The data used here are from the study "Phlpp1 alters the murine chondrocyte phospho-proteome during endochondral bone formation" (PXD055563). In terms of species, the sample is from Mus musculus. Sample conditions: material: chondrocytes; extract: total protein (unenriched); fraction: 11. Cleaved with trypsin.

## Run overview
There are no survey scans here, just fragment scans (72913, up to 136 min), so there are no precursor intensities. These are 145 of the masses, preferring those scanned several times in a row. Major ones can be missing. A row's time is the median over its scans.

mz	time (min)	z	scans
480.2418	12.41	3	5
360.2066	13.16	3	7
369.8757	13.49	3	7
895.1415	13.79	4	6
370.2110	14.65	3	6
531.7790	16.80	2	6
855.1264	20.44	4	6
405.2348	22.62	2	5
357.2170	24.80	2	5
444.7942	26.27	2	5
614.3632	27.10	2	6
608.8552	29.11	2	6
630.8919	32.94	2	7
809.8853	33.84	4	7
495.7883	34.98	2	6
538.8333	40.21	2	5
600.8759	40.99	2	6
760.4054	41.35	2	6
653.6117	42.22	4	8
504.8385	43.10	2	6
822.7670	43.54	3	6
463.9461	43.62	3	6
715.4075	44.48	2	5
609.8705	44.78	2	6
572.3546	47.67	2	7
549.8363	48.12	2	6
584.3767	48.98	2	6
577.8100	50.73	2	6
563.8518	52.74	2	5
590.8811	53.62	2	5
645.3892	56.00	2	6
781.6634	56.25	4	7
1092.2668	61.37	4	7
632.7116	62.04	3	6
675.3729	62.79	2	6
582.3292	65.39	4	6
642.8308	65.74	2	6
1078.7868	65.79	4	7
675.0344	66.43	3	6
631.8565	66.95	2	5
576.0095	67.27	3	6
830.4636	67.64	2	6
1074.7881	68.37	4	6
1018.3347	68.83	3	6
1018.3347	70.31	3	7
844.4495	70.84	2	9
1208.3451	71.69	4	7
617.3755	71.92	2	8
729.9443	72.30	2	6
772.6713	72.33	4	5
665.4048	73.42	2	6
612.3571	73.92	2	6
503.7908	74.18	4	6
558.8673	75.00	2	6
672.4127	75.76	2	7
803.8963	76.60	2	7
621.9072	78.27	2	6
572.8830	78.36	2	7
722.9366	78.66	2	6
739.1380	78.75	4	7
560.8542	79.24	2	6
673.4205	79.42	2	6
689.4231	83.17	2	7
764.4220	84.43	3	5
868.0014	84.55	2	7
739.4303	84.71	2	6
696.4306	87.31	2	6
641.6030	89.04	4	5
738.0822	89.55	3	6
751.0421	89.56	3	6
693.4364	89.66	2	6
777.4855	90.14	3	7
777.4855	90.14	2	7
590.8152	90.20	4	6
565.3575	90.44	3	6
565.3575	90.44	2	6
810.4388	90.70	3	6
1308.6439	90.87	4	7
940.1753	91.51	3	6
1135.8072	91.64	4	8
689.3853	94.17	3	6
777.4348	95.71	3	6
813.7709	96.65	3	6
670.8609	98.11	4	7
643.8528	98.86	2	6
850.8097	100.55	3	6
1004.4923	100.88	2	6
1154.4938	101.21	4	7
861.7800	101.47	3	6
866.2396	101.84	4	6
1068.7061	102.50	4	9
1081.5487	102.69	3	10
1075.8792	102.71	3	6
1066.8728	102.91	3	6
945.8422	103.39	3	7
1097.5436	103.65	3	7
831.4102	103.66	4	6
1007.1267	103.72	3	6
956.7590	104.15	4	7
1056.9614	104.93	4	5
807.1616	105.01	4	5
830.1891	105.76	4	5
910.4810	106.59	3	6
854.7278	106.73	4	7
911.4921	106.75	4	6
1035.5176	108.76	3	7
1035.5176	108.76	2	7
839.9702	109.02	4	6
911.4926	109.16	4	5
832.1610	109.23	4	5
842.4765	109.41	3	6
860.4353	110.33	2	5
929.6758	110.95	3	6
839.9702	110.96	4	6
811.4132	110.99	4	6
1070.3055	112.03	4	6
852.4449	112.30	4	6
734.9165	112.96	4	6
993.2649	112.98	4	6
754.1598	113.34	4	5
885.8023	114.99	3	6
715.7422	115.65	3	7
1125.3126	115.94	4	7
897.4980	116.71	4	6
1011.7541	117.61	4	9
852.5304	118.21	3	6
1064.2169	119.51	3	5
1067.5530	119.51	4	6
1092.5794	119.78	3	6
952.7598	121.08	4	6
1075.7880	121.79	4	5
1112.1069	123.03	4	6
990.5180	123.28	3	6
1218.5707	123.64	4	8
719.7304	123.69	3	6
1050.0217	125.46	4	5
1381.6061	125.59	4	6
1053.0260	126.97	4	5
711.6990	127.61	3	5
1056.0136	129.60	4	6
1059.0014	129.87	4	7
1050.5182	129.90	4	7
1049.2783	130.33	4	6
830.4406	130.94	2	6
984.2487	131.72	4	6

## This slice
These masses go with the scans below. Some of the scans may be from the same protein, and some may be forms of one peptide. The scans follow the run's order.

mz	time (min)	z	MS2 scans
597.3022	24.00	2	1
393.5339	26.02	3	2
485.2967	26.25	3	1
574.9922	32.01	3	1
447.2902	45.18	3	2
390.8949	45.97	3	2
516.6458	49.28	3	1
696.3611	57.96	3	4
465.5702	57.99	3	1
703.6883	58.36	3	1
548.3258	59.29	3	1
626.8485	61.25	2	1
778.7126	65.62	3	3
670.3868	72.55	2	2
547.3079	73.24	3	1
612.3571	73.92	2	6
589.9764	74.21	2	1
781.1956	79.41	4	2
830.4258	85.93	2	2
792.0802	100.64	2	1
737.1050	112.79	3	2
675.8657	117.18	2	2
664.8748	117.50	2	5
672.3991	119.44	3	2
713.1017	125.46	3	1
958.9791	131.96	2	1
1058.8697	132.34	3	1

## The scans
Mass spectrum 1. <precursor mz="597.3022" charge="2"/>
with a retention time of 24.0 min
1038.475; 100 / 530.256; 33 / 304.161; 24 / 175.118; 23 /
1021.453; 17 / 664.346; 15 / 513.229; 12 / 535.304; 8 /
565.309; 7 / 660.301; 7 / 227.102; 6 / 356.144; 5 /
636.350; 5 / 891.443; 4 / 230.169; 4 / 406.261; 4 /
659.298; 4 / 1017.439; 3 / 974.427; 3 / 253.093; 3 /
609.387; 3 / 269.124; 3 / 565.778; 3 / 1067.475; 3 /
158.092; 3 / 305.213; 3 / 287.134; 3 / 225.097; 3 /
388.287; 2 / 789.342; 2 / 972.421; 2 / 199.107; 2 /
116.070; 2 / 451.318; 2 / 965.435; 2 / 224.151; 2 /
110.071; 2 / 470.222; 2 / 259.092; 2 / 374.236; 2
Call: (+304.21)-TEEPEER (prob. 98%)
Protein: Adipocyte enhancer-binding protein 1 (Aebp1, Q640N1)
Explained peaks:
y(1) 175.118
y(2) 304.161
y(4) 530.256
y(5) 659.298
b(1) 406.261
b(2) 535.304
b(3) 664.346
y(1)-NH3 158.092
y(2)-NH3 287.134
y(4)-NH3 513.229
a(3) 636.350
internal EEP 356.144
whole tag 305.213

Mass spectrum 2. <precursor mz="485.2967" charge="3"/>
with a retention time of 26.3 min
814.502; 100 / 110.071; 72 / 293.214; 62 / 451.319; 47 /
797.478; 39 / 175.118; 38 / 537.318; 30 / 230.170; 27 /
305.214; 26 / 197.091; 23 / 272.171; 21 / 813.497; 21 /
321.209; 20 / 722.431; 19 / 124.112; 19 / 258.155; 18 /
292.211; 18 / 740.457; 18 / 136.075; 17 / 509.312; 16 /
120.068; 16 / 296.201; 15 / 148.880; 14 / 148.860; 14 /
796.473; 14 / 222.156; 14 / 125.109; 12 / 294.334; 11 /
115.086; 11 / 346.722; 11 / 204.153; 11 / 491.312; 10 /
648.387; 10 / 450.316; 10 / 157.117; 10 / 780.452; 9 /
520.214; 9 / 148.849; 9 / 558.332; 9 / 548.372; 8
Call: unidentified

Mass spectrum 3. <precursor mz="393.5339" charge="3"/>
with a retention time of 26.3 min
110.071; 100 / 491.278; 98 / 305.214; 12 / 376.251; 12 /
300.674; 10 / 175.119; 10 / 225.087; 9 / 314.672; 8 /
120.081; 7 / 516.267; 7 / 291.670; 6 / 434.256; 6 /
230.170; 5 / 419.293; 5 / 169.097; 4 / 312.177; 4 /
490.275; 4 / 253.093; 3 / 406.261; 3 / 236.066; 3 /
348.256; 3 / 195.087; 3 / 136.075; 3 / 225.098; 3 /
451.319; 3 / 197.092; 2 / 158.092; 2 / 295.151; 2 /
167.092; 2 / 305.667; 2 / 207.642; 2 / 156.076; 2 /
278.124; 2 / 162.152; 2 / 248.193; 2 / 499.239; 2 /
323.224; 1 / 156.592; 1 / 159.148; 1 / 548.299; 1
Call: (+304.21)-ENDGFHR (prob. 99%)
Protein: Procollagen-lysine,2-oxoglutarate 5-dioxygenase 2 (Plod2, Q9R0B9)
Explained peaks:
y(1) 175.119
y(2) 312.177
y(2)^2 156.592
y(4) 516.267
b(1) 434.256
b(2) 548.299
y(1)-NH3 158.092
y(2)-NH3 295.151
y(4)-NH3 499.239
a(1) 406.261
immonium H 110.071
immonium F 120.081
whole tag 305.214

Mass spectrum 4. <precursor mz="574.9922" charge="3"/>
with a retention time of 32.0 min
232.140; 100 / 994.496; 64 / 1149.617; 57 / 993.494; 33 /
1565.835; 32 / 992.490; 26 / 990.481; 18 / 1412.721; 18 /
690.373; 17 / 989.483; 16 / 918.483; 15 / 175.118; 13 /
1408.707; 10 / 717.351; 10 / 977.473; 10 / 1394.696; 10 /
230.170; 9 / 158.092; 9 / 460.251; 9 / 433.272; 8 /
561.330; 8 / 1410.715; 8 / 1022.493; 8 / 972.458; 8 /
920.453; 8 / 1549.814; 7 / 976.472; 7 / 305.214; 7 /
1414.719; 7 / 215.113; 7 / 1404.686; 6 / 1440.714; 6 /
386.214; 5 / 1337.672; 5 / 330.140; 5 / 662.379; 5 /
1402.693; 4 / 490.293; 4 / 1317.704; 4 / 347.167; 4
Call: (+304.21)-TGPSEEK(+304.21)PNR (prob. 90%)
Protein: RNA binding motif protein 6 (Rbm6, S4R1W5)
Explained peaks:
y(1) 175.118
y(3) 386.214
y(9) 1317.704
y(1)-NH3 158.092
whole tag 305.214
Probably mixed in: (+304.21)-QGAEIDGR (2+), giving y(2) 232.140, y(3) 347.167, y(4) 460.251, b(2) 490.293, b(3) 561.330, b(4) 690.373, y(7) 717.351, b(6) 918.483

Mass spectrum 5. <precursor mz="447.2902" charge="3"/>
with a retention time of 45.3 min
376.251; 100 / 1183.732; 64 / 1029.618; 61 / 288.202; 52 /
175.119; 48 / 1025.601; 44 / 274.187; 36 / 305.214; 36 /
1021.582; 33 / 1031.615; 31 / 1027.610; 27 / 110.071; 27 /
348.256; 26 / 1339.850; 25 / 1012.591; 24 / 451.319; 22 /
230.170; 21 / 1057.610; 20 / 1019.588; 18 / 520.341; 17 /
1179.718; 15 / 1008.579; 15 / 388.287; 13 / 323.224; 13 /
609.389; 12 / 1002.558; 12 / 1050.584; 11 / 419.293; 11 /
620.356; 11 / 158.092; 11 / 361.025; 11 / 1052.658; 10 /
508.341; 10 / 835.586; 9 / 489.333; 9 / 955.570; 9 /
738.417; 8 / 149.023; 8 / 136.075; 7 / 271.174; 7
Call: no reliable match

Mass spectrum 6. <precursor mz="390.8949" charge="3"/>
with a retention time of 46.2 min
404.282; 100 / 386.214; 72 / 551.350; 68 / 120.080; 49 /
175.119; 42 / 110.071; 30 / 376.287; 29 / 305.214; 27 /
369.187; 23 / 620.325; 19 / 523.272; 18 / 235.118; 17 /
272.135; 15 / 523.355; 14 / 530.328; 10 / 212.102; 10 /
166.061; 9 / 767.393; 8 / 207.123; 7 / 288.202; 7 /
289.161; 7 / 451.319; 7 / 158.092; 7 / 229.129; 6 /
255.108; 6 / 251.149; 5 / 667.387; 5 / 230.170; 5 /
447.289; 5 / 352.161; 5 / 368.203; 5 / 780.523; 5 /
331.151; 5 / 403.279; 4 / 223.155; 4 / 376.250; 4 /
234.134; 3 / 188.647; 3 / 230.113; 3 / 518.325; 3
Call: (+304.21)-VFPHPNR (prob. 99%)
Protein: Y-box-binding protein 3 (Ybx3, Q9JKB3)
Explained peaks:
y(1) 175.119
y(2) 289.161
y(3) 386.214
y(4) 523.272
y(5) 620.325
y(6) 767.393
b(1) 404.282
b(2) 551.350
y(1)-NH3 158.092
y(2)-NH3 272.135
y(3)-H2O 368.203
y(3)-NH3 369.187
a(1) 376.287
a(2) 523.355
internal PH-CO 207.123
internal PN 212.102
internal PH 235.118
immonium H 110.071
immonium F 120.080
whole tag 305.214

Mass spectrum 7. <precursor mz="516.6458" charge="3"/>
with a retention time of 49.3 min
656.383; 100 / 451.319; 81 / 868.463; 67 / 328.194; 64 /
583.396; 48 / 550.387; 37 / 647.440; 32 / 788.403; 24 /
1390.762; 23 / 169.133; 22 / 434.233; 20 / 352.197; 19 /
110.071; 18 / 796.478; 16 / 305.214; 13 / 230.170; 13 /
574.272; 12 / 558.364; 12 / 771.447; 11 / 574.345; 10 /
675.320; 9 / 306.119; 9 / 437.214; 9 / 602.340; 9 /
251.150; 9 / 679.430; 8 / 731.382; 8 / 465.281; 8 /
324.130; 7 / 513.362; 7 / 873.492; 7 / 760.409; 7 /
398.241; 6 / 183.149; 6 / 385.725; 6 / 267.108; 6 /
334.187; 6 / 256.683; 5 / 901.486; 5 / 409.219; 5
Call: LTHLHEGLPVK(+304.21) (prob. 99%)
Protein: Procollagen-lysine,2-oxoglutarate 5-dioxygenase 2 (Plod2, Q9R0B9)
Explained peaks:
y(1) 451.319
y(2) 550.387
y(3) 647.440
b(3) 352.197
b(4) 465.281
b(5) 602.340
b(6) 731.382
b(7) 788.403
b(8) 901.486
b(3)-H2O 334.187
a(5) 574.345
a(7) 760.409
a(8) 873.492
internal HEG-H2O 306.119
internal HEG 324.130
internal LHEG 437.214
immonium H 110.071
whole tag 305.214

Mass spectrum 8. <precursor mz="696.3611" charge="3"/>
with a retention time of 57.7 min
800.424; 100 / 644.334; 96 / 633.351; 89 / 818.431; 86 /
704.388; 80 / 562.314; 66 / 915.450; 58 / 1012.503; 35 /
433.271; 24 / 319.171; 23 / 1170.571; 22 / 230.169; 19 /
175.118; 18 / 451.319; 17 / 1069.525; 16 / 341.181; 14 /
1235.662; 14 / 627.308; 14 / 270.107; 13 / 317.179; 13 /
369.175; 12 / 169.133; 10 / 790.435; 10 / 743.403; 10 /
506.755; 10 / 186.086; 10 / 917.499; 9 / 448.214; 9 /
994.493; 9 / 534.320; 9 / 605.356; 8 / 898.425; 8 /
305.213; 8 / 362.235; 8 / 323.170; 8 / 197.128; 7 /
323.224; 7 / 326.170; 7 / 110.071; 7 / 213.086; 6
Call: (+304.21)-GAEAANVTGPDGVPVEGSR (prob. 99%)
Protein: Y-box-binding protein 3 (Ybx3, Q9JKB3)
Explained peaks:
y(1) 175.118
y(3) 319.171
y(4) 448.214
y(6) 644.334
y(7) 743.403
y(8) 800.424
y(9) 915.450
y(10) 1012.503
y(10)^2 506.755
y(11) 1069.525
y(12) 1170.571
b(1) 362.235
b(2) 433.271
b(3) 562.314
b(4) 633.351
b(5) 704.388
b(6) 818.431
b(7) 917.499
y(6)-NH3 627.308
y(9)-NH3 898.425
y(10)-H2O 994.493
a(3) 534.320
a(4) 605.356
a(6) 790.435
internal VP-CO 169.133
internal AN 186.086
internal VP 197.128
internal PD 213.086
internal GPD 270.107
internal PVE 326.170
internal PDGV 369.175
whole tag 305.213

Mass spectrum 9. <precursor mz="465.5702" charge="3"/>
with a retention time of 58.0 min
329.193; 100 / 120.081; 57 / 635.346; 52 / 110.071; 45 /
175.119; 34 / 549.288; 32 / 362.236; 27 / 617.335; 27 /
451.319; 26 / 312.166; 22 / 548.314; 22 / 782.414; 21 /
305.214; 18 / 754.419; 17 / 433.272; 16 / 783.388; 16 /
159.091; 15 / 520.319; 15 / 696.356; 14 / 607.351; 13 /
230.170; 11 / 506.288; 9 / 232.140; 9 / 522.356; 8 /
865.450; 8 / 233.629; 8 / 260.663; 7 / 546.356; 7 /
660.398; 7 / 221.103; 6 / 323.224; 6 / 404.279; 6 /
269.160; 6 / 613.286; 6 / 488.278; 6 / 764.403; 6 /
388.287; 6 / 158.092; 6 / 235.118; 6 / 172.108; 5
Call: (+304.21)-GWSFM(+15.99)HPGR (prob. 99%)
Protein: Procollagen-lysine,2-oxoglutarate 5-dioxygenase 2 (Plod2, Q9R0B9)
Explained peaks:
y(1) 175.119
y(2) 232.140
y(3) 329.193
y(4)^2 233.629
y(5) 613.286
b(1) 362.236
b(2) 548.314
b(3) 635.346
b(4) 782.414
y(1)-NH3 158.092
y(3)-NH3 312.166
y(5)-CH4SO 549.288
y(6)-CH4SO 696.356
y(7)-CH4SO 783.388
b(3)-H2O 617.335
b(4)-H2O 764.403
b(5)-CH4SO 865.450
a(2) 520.319
a(3) 607.351
a(4) 754.419
internal HP 235.118
immonium H 110.071
immonium F 120.081
immonium W 159.091
whole tag 305.214

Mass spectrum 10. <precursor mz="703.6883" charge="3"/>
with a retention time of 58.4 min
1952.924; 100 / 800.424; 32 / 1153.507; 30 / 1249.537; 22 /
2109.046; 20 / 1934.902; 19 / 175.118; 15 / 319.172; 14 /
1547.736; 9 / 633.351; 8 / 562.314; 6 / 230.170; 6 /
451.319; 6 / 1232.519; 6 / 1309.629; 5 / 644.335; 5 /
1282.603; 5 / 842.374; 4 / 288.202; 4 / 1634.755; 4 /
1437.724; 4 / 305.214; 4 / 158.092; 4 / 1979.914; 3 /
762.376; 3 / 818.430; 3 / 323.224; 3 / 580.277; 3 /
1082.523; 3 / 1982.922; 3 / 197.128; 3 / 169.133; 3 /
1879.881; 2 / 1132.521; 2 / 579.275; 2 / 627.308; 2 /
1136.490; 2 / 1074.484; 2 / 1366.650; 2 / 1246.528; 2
Call: (+304.21)-GAEAANVTGPDGVPVEGSR with a sodium ion in place of a proton (+21.982 Da) (unlocalised) (prob. 40%)
Protein: Y-box-binding protein 3 (Ybx3, Q9JKB3), if the peptide is right
Explained peaks:
y(1) 175.118
y(3) 319.172
y(6) 644.335
y(8) 800.424
y(16) 1547.736
b(3) 562.314
b(4) 633.351
b(6) 818.430
b(11) 1309.629
b(12) 1366.650
y(1)-NH3 158.092
y(6)-NH3 627.308
y(11)-NH3 1074.484
precursor 2109.046
whole tag 305.214

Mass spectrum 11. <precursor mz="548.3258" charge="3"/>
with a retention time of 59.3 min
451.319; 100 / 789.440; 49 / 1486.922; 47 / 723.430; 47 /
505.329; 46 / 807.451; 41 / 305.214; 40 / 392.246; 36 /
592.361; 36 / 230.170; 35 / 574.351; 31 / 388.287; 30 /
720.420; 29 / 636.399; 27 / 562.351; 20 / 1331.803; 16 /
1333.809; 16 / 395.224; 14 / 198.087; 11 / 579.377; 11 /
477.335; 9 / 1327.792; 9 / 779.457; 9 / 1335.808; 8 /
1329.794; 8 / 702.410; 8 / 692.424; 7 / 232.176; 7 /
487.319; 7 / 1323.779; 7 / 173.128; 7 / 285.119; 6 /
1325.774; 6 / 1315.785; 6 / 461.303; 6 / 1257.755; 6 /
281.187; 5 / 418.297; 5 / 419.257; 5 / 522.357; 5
Call: (+304.21)-SISQSISGQK(+304.21) (prob. 99%)
Protein: Transcriptional repressor p66-beta (Gatad2b, Q8VHR5)
Explained peaks:
y(1) 451.319
y(2) 579.377
y(3) 636.399
y(4) 723.430
b(1) 392.246
b(2) 505.329
b(3) 592.361
b(4) 720.420
b(5) 807.451
y(2)-NH3 562.351
b(2)-H2O 487.319
b(3)-H2O 574.351
b(4)-H2O 702.410
b(5)-H2O 789.440
a(2) 477.335
a(4) 692.424
a(5) 779.457
whole tag 305.214

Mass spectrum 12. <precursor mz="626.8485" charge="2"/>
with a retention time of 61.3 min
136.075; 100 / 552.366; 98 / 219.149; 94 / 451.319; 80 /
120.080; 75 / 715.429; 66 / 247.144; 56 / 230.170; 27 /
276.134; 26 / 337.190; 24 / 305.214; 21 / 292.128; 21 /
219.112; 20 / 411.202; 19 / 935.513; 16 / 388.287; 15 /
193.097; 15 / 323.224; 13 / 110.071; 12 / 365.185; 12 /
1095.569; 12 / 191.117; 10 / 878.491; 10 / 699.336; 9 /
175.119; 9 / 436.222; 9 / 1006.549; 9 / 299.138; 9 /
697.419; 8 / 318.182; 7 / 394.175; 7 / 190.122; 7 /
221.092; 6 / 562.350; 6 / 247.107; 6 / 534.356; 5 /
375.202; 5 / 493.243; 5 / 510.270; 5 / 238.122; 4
Call: VFAGYYTK(+304.21) (prob. 99%)
Protein: Procollagen-lysine,2-oxoglutarate 5-dioxygenase 2 (Plod2, Q9R0B9)
Explained peaks:
y(1) 451.319
y(2) 552.366
y(3) 715.429
y(4) 878.491
y(5) 935.513
y(6) 1006.549
b(2) 247.144
b(3) 318.182
b(4) 375.202
y(2)-H2O 534.356
y(3)-H2O 697.419
a(2) 219.149
internal FA-CO 191.117
internal GY-CO 193.097
internal FA 219.112
internal GY 221.092
internal FAG 276.134
internal AGY 292.128
immonium F 120.080
immonium Y 136.075
whole tag 305.214

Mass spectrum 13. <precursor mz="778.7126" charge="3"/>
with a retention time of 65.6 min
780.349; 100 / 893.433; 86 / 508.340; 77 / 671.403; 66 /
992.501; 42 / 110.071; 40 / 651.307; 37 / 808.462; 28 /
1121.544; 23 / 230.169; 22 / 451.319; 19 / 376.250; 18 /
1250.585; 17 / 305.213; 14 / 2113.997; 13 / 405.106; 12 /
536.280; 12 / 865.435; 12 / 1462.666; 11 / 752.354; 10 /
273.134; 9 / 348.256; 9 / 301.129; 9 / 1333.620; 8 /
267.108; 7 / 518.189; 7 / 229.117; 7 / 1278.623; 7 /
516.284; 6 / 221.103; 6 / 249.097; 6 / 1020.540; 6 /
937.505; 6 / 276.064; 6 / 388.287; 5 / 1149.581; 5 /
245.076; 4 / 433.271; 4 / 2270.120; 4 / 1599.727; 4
Call: (+304.21)-AC(+57.02)DELVEEM(+15.99)EHYGK(+304.21) (prob. 99%)
Protein: Procollagen-lysine,2-oxoglutarate 5-dioxygenase 2 (Plod2, Q9R0B9)
Explained peaks:
y(1) 451.319
y(2) 508.340
y(3) 671.403
y(4) 808.462
y(5) 937.505
b(1) 376.250
b(2) 536.280
b(3) 651.307
b(4) 780.349
b(5) 893.433
b(6) 992.501
b(7) 1121.544
b(8) 1250.585
y(6)-CH4SO 1020.540
y(7)-CH4SO 1149.581
y(8)-CH4SO 1278.623
b(9)-CH4SO 1333.620
b(10)-CH4SO 1462.666
b(11)-CH4SO 1599.727
a(1) 348.256
a(4) 752.354
a(5) 865.435
internal VE 229.117
internal DE 245.076
internal EH-H2O 249.097
internal EH 267.108
internal HY-CO 273.134
internal C(+57.02)D 276.064
internal HY 301.129
internal C(+57.02)DE 405.106
internal C(+57.02)DEL 518.189
immonium H 110.071
whole tag 305.213

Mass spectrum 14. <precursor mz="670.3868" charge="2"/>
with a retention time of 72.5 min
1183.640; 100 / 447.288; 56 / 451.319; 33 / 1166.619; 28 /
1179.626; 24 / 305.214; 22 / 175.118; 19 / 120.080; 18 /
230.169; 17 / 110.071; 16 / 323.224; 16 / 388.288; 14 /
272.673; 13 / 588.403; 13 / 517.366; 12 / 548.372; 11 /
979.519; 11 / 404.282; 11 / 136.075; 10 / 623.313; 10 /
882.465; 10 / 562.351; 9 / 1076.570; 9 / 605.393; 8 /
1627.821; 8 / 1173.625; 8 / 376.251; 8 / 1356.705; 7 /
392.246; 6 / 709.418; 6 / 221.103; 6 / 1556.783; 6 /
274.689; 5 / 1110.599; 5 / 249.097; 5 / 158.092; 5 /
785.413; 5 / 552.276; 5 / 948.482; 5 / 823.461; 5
Call: (+304.21)-SLGFNTQIR (prob. 90%)
Protein: Crystallin beta-gamma domain containing 1 (Crybg1, A0A0G2JG52)
Explained peaks:
y(1) 175.118
b(1) 392.246
b(3) 562.351
b(4) 709.418
b(5) 823.461
y(1)-NH3 158.092
immonium F 120.080
whole tag 305.214

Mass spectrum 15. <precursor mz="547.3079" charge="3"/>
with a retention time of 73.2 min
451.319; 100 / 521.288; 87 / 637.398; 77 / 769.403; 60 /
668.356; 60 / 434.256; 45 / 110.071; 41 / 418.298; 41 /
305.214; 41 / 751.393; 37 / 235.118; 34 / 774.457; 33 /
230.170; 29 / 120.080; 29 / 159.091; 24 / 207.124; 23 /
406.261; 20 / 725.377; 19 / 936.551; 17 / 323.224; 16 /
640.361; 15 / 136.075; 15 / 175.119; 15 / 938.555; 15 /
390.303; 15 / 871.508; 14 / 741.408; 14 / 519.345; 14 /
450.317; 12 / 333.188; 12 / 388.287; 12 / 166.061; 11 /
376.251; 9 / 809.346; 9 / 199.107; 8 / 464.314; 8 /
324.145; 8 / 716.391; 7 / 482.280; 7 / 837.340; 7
Call: (+304.21)-TDFTPHWK(+304.21) (prob. 99%)
Protein: Transcriptional repressor p66-beta (Gatad2b, Q8VHR5)
Explained peaks:
y(1) 451.319
y(2) 637.398
y(3) 774.457
y(4) 871.508
b(1) 406.261
b(2) 521.288
b(3) 668.356
b(4) 769.403
b(4)-H2O 751.393
a(3) 640.361
a(4) 741.408
internal TP 199.107
internal PH-CO 207.124
internal PH 235.118
internal HW 324.145
immonium H 110.071
immonium F 120.080
immonium W 159.091
whole tag 305.214

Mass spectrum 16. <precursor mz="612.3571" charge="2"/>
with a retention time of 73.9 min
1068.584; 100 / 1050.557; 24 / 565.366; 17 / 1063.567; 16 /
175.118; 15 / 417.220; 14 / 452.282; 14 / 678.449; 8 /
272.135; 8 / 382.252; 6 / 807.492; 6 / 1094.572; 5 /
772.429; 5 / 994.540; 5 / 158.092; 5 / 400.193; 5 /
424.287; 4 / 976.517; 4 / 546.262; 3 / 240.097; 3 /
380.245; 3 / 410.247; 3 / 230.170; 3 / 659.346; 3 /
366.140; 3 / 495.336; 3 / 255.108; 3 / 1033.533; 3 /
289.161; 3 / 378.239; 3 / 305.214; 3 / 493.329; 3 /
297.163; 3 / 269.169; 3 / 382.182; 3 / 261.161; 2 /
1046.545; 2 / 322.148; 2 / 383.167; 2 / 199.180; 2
Call: (+304.21)-FLIEQNR (prob. 99%)
Protein: Procollagen-lysine,2-oxoglutarate 5-dioxygenase 2 (Plod2, Q9R0B9)
Explained peaks:
y(1) 175.118
y(2) 289.161
y(3) 417.220
y(4) 546.262
y(5) 659.346
y(6) 772.429
b(1) 452.282
b(2) 565.366
b(3) 678.449
b(4) 807.492
y(1)-NH3 158.092
y(2)-NH3 272.135
y(3)-NH3 400.193
a(1) 424.287
whole tag 305.214

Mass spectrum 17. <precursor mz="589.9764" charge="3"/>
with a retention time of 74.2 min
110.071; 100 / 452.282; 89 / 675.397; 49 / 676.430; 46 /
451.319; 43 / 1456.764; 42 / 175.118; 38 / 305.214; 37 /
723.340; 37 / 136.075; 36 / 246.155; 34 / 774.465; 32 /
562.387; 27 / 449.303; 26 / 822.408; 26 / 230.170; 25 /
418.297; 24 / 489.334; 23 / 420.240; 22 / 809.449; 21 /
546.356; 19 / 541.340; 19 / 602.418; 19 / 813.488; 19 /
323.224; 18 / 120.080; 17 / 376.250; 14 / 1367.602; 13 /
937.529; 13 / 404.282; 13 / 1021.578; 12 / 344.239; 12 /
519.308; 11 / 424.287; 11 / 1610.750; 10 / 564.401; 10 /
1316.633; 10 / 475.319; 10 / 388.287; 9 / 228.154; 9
Call: (+304.21)-FPPYHVGQTFDR (prob. 90%)
Protein: Y-box-binding protein 3 (Ybx3, Q9JKB3)
Explained peaks:
y(1) 175.118
y(6) 723.340
y(7) 822.408
y(11) 1316.633
b(1) 452.282
b(4) 809.449
a(1) 424.287
immonium H 110.071
immonium F 120.080
immonium Y 136.075
whole tag 305.214

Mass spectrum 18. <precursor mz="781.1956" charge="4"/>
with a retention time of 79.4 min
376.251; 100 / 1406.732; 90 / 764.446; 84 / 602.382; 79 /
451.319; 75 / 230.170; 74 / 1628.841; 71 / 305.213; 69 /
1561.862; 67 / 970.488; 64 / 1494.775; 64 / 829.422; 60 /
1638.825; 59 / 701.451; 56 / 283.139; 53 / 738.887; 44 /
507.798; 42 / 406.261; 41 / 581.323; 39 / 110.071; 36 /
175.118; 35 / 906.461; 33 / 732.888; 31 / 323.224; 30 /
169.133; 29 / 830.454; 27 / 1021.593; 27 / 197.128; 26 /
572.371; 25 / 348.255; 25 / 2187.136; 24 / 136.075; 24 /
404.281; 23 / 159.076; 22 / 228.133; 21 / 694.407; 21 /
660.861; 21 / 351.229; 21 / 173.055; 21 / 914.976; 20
Call: (+304.21)-TPVVQNAASIVQPSPAHVGQQGLSK(+304.21) (prob. 60%)
Protein: Transcriptional repressor p66-beta (Gatad2b, Q8VHR5), if the peptide is right
Explained peaks:
y(1) 451.319
y(7) 1021.593
b(1) 406.261
b(3) 602.382
b(4) 701.451
immonium H 110.071
whole tag 305.213

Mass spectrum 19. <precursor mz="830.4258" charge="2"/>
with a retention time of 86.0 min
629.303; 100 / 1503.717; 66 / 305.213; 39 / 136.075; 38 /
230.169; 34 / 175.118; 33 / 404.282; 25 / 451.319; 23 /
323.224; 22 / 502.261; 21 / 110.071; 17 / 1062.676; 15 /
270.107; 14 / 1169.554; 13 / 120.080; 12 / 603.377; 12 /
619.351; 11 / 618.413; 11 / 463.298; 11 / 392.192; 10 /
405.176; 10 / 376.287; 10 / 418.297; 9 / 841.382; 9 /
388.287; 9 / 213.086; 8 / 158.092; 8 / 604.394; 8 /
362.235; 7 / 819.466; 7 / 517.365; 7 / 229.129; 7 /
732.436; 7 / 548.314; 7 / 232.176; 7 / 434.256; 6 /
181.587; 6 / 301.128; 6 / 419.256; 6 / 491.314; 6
Call: (+304.21)-WGALSPDGYYAR (prob. 99%)
Protein: Procollagen-lysine,2-oxoglutarate 5-dioxygenase 2 (Plod2, Q9R0B9)
Explained peaks:
y(1) 175.118
y(5) 629.303
y(7) 841.382
y(11) 1169.554
b(2) 548.314
b(3) 619.351
b(4) 732.436
b(5) 819.466
y(1)-NH3 158.092
y(2)-NH3 229.129
y(3)-NH3 392.192
a(1) 463.298
internal PDG 270.107
immonium Y 136.075
whole tag 305.213

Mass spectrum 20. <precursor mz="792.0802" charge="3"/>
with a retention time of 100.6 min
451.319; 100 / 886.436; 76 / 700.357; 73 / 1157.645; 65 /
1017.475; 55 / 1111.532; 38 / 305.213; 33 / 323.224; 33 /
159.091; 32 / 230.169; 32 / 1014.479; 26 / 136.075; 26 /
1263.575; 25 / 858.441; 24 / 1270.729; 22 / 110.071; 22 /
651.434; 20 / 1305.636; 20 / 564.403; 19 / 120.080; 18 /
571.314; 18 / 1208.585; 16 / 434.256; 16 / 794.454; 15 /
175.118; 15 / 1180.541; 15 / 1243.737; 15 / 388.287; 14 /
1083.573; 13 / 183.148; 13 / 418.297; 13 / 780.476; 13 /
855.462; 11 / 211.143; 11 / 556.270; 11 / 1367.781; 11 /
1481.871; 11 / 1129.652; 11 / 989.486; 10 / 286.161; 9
Call: (+304.21)-EHEWMYTEALESLK(+304.21) (prob. 99%)
Protein: SWI/SNF-related matrix-associated actin-dependent regulator of chromatin subfamily A containing DEAD/H box 1 (Smarcad1, Q04692)
Explained peaks:
y(1) 451.319
y(2) 564.403
y(3) 651.434
y(4) 780.476
b(1) 434.256
b(2) 571.314
b(2)^2 286.161
b(3) 700.357
b(4) 886.436
b(5) 1017.475
b(6) 1180.541
b(7)-H2O 1263.575
a(4) 858.441
a(5) 989.486
immonium H 110.071
immonium Y 136.075
immonium W 159.091
whole tag 305.213

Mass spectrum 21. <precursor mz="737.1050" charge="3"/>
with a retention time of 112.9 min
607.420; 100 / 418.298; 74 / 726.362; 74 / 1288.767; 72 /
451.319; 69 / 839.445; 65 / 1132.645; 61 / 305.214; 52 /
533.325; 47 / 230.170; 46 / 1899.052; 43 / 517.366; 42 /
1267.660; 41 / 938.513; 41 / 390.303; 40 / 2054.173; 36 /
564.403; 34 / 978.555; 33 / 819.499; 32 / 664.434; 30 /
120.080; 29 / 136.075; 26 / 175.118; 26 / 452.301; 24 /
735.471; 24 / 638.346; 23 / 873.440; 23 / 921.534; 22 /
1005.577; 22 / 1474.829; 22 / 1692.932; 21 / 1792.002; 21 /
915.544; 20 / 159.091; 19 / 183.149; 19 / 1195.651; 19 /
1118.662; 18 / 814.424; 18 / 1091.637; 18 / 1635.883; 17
Call: (+304.21)-IVFAADGLLWPDK(+304.21)R (prob. 99%)
Protein: Procollagen-lysine,2-oxoglutarate 5-dioxygenase 2 (Plod2, Q9R0B9)
Explained peaks:
y(1) 175.118
y(2) 607.420
y(4) 819.499
y(5) 1005.577
y(6) 1118.662
y(8) 1288.767
y(10) 1474.829
y(12) 1692.932
y(13) 1792.002
b(1) 418.298
b(2) 517.366
b(3) 664.434
b(4) 735.471
b(6) 921.534
b(7) 978.555
b(8) 1091.637
a(1) 390.303
immonium F 120.080
immonium W 159.091
whole tag 305.214

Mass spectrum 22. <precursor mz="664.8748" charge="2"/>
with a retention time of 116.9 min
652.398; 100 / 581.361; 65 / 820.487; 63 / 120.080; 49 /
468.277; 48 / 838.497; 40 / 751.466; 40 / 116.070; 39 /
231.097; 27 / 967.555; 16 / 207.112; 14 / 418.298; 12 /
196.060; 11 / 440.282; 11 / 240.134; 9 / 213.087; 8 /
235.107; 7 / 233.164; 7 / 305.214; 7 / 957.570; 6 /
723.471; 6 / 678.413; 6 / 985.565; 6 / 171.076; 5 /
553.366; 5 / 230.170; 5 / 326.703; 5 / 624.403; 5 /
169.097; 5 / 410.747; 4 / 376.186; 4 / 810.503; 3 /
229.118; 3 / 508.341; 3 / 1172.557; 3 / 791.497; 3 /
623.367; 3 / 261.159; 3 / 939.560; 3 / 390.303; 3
Call: (+304.21)-YIAVSFIDP (prob. 99%)
Protein: Procollagen-lysine,2-oxoglutarate 5-dioxygenase 2 (Plod2, Q9R0B9)
Explained peaks:
y(1) 116.070
y(2) 231.097
b(1) 468.277
b(2) 581.361
b(3) 652.398
b(4) 751.466
b(5) 838.497
b(6) 985.565
y(2)-H2O 213.087
b(5)-H2O 820.487
b(6)-H2O 967.555
a(1) 440.282
a(2) 553.366
a(3) 624.403
a(4) 723.471
a(5) 810.503
a(6) 957.570
internal SF-CO 207.112
internal ID 229.118
internal FI-CO 233.164
internal SF 235.107
internal FI 261.159
internal FID 376.186
immonium F 120.080
whole tag 305.214

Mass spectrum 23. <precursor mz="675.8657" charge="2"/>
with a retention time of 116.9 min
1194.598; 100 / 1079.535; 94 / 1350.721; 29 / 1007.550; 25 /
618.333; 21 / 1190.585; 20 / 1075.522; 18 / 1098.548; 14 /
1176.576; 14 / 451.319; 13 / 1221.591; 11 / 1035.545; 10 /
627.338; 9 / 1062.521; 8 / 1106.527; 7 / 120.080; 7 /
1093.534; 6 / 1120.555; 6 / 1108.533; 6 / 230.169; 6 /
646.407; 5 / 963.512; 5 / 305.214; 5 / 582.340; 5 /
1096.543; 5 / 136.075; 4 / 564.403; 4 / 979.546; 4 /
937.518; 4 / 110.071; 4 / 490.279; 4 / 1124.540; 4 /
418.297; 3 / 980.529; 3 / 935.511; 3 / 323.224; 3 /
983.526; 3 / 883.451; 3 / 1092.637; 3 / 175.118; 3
Call: (+304.21)-YIAVSFIDP, carrying a sodium ion in place of a proton (+21.982 Da) at an undetermined site (prob. 40%)
Protein: Procollagen-lysine,2-oxoglutarate 5-dioxygenase 2 (Plod2, Q9R0B9), if the peptide is right
Explained peaks:
y(8) 883.451
precursor 1350.721
immonium F 120.080
immonium Y 136.075
whole tag 305.214

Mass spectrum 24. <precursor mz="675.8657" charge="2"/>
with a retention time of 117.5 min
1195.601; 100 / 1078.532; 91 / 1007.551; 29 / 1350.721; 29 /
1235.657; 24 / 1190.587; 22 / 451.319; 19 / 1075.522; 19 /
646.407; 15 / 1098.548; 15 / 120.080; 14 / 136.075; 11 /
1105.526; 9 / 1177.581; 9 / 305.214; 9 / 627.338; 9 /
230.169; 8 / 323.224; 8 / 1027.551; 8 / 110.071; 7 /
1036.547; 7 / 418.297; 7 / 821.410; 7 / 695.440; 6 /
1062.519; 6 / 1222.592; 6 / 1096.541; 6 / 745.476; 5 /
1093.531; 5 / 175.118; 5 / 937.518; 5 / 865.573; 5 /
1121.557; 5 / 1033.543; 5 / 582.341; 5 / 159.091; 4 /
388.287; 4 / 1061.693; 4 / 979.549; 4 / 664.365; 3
Call: none found

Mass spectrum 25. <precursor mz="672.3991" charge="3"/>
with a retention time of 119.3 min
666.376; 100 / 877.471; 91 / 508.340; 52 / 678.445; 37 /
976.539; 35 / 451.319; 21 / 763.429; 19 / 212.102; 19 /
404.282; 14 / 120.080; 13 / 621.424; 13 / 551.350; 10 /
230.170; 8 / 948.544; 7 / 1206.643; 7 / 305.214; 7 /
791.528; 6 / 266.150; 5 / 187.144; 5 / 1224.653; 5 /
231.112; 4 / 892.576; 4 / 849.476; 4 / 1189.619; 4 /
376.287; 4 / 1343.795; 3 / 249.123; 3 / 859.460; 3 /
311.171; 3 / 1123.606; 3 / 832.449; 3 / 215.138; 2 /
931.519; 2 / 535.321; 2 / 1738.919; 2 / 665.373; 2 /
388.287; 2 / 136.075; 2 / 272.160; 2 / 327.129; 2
Call: (+304.21)-VFDPNVFTIGLGK(+304.21) (prob. 99%)
Protein: Crystallin beta-gamma domain containing 1 (Crybg1, A0A0G2JG52)
Explained peaks:
y(1) 451.319
y(2) 508.340
y(3) 621.424
y(4) 678.445
y(5) 791.528
y(6) 892.576
b(1) 404.282
b(2) 551.350
b(3) 666.376
b(4) 763.429
b(5) 877.471
b(6) 976.539
b(7) 1123.606
b(8) 1224.653
b(5)-H2O 859.460
b(8)-H2O 1206.643
a(1) 376.287
a(5) 849.476
a(6) 948.544
internal TI-CO 187.144
internal PN 212.102
internal TI 215.138
internal FT-H2O 231.112
internal FT 249.123
internal TIG 272.160
internal PNV 311.171
internal DPN 327.129
immonium F 120.080
whole tag 305.214

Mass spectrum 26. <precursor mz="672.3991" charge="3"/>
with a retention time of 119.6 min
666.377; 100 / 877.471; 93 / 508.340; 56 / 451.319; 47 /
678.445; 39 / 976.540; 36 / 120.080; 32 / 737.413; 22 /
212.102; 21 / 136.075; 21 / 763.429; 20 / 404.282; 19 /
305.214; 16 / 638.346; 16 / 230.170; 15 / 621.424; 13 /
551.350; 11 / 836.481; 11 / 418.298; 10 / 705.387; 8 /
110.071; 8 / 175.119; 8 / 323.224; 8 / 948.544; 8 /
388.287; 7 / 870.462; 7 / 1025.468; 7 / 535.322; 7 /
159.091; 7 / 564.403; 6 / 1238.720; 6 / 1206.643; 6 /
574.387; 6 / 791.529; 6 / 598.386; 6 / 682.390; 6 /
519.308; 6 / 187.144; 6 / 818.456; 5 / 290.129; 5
The same precursor as scan 25 and at about the same time. Recurring here: scan 25's b(4), b(5), b(6), y(1), y(2), y(3), y(4) and y(5).
Call: (+304.21)-VFDPNVFTIGLGK(+304.21) (prob. 99%)
Protein: Crystallin beta-gamma domain containing 1 (Crybg1, A0A0G2JG52)
Explained peaks:
y(1) 451.319
y(2) 508.340
y(3) 621.424
y(4) 678.445
y(5) 791.529
b(1) 404.282
b(2) 551.350
b(3) 666.377
b(4) 763.429
b(5) 877.471
b(6) 976.540
b(8)-H2O 1206.643
a(6) 948.544
internal PN 212.102
immonium F 120.080
whole tag 305.214

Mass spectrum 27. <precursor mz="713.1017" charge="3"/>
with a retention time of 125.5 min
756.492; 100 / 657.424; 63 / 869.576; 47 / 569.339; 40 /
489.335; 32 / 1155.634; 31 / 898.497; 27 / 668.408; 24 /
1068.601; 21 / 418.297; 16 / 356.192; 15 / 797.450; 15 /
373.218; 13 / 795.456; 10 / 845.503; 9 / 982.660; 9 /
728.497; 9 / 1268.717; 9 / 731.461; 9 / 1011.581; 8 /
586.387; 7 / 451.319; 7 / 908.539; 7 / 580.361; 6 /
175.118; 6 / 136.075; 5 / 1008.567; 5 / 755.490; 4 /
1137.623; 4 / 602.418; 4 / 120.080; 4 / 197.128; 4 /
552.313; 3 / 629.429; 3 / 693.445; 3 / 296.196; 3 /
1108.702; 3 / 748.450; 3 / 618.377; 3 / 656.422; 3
Call: (+304.21)-LAPAVLLSGLTEVPVPTR (prob. 99%)
Protein: Sodium bicarbonate cotransporter 3 (Slc4a7, Q8BTY2)
Explained peaks:
y(1) 175.118
y(3) 373.218
y(5) 569.339
y(6) 668.408
y(7) 797.450
y(8) 898.497
y(9) 1011.581
y(10) 1068.601
y(11) 1155.634
y(12) 1268.717
b(1) 418.297
b(2) 489.335
b(3) 586.387
b(4) 657.424
b(5) 756.492
b(6) 869.576
b(7) 982.660
y(3)-NH3 356.192
y(5)-NH3 552.313
y(11)-H2O 1137.623
b(9)-H2O 1108.702
a(4) 629.429
a(5) 728.497
internal VP 197.128
internal VPV 296.196

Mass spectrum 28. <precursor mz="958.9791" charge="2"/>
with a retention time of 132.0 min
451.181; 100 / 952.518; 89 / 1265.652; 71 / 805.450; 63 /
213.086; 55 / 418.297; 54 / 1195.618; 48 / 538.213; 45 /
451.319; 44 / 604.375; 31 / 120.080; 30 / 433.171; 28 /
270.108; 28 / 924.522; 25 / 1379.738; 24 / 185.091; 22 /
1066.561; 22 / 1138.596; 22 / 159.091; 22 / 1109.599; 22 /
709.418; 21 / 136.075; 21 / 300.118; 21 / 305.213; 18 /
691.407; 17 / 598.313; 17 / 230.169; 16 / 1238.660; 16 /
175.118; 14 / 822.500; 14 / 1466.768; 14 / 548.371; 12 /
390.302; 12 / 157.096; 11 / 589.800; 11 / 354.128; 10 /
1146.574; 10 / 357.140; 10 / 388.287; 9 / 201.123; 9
Call: (+304.21)-LWSNFWGALSPDGY (prob. 99%)
Protein: Procollagen-lysine,2-oxoglutarate 5-dioxygenase 2 (Plod2, Q9R0B9)
Explained peaks:
y(3) 354.128
y(4) 451.181
y(5) 538.213
b(1) 418.297
b(2) 604.375
b(3) 691.407
b(4) 805.450
b(5) 952.518
b(6) 1138.596
b(7) 1195.618
b(9) 1379.738
b(10) 1466.768
y(4)-H2O 433.171
a(1) 390.302
a(5) 924.522
internal SP-CO 157.096
internal SP 185.091
internal LS 201.123
internal PD 213.086
internal PDG 270.108
internal SPD 300.118
internal SPDG 357.140
immonium F 120.080
immonium Y 136.075
immonium W 159.091
whole tag 305.213

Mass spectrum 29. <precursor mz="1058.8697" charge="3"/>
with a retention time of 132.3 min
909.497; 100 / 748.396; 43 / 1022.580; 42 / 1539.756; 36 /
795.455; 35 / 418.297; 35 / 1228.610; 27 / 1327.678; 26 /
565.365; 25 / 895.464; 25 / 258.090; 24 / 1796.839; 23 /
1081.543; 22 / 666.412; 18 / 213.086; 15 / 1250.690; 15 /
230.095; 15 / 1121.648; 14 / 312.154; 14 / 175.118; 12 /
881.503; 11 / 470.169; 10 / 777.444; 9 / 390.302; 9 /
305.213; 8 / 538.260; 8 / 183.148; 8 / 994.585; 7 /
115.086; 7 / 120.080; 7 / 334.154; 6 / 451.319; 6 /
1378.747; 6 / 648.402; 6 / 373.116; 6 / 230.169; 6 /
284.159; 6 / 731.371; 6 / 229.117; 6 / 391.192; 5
Call: (+304.21)-IFTENIVEQPC(+57.02)PDVFWFPIFSER (prob. 99%)
Protein: Procollagen-lysine,2-oxoglutarate 5-dioxygenase 2 (Plod2, Q9R0B9)
Explained peaks:
y(1) 175.118
y(3) 391.192
y(4) 538.260
y(6) 748.396
y(7) 895.464
y(8) 1081.543
y(9) 1228.610
y(10) 1327.678
y(12) 1539.756
y(14) 1796.839
b(1) 418.297
b(2) 565.365
b(3) 666.412
b(4) 795.455
b(5) 909.497
b(6) 1022.580
b(7) 1121.648
b(8) 1250.690
b(9) 1378.747
y(6)-NH3 731.371
b(3)-H2O 648.402
b(4)-H2O 777.444
a(1) 390.302
a(5) 881.503
a(6) 994.585
internal PD 213.086
internal VE 229.117
internal PC(+57.02)-CO 230.095
internal PC(+57.02) 258.090
internal PDV 312.154
internal FW 334.154
internal C(+57.02)PD 373.116
internal PC(+57.02)PD 470.169
immonium F 120.080
whole tag 305.213

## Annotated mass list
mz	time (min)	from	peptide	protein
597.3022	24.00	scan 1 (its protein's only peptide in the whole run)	(+304.21)-TEEPEER	Aebp1 (rests on one peptide)
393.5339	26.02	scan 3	(+304.21)-ENDGFHR	Plod2
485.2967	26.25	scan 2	unlabelled	-
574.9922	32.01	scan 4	(+304.21)-TGPSEEK(+304.21)PNR	Rbm6
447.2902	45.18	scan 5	unlabelled	-
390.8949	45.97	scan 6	(+304.21)-VFPHPNR	Ybx3
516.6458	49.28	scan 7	LTHLHEGLPVK(+304.21)	Plod2
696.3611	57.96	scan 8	(+304.21)-GAEAANVTGPDGVPVEGSR	Ybx3
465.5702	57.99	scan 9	(+304.21)-GWSFM(+15.99)HPGR	Plod2
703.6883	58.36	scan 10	(+304.21)-GAEAANVTGPDGVPVEGSR and a sodium ion in place of a proton (+21.982 Da), position not fixed by the fragments (only a guess)	Ybx3, if the peptide is right
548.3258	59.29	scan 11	(+304.21)-SISQSISGQK(+304.21)	Gatad2b
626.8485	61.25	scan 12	VFAGYYTK(+304.21)	Plod2
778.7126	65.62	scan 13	(+304.21)-AC(+57.02)DELVEEM(+15.99)EHYGK(+304.21)	Plod2
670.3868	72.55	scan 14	(+304.21)-SLGFNTQIR	Crybg1
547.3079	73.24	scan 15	(+304.21)-TDFTPHWK(+304.21)	Gatad2b
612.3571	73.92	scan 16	(+304.21)-FLIEQNR	Plod2
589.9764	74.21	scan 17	(+304.21)-FPPYHVGQTFDR	Ybx3
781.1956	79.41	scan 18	(+304.21)-TPVVQNAASIVQPSPAHVGQQGLSK(+304.21) (uncertain)	Gatad2b, if the peptide is right
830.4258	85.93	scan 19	(+304.21)-WGALSPDGYYAR	Plod2
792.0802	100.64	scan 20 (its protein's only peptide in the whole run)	(+304.21)-EHEWMYTEALESLK(+304.21)	Smarcad1 (rests on one peptide)
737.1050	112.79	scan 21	(+304.21)-IVFAADGLLWPDK(+304.21)R	Plod2
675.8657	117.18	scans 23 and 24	(+304.21)-YIAVSFIDP with a sodium ion in place of a proton (+21.982 Da) (unlocalised) (only a guess)	Plod2, if the peptide is right
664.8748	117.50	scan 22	(+304.21)-YIAVSFIDP	Plod2
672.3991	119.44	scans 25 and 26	(+304.21)-VFDPNVFTIGLGK(+304.21)	Crybg1
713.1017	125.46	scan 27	(+304.21)-LAPAVLLSGLTEVPVPTR	Slc4a7
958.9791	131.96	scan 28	(+304.21)-LWSNFWGALSPDGY	Plod2
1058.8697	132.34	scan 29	(+304.21)-IFTENIVEQPC(+57.02)PDVFWFPIFSER	Plod2

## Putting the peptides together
- Scans 3, 7, 9, 12, 13, 16, 19, 21, 22, 28 and 29: 11 peptides of Procollagen-lysine,2-oxoglutarate 5-dioxygenase 2 (Plod2, Q9R0B9). These scans cover residues 48-54, 136-149, 405-411, 424-440, 552-588, 637-644, 705-724 and 729-737 of its 737 residues. Scan 23 may belong here too.
- Scans 6, 8 and 17: 3 peptides of Y-box-binding protein 3 (Ybx3, Q9JKB3). These scans cover residues 143-161, 229-240 and 244-250 of its 361 residues. Scan 10 may belong here too.
- Scans 11 and 15: 2 peptides of Transcriptional repressor p66-beta (Gatad2b, Q8VHR5). These scans cover residues 426-433 and 585-594 of its 594 residues. Scan 18 may belong here too.
- Scans 14, 25 and 26: 2 peptides of Crystallin beta-gamma domain containing 1 (Crybg1, A0A0G2JG52). These scans cover residues 1097-1109 and 1872-1880 of its 2065 residues.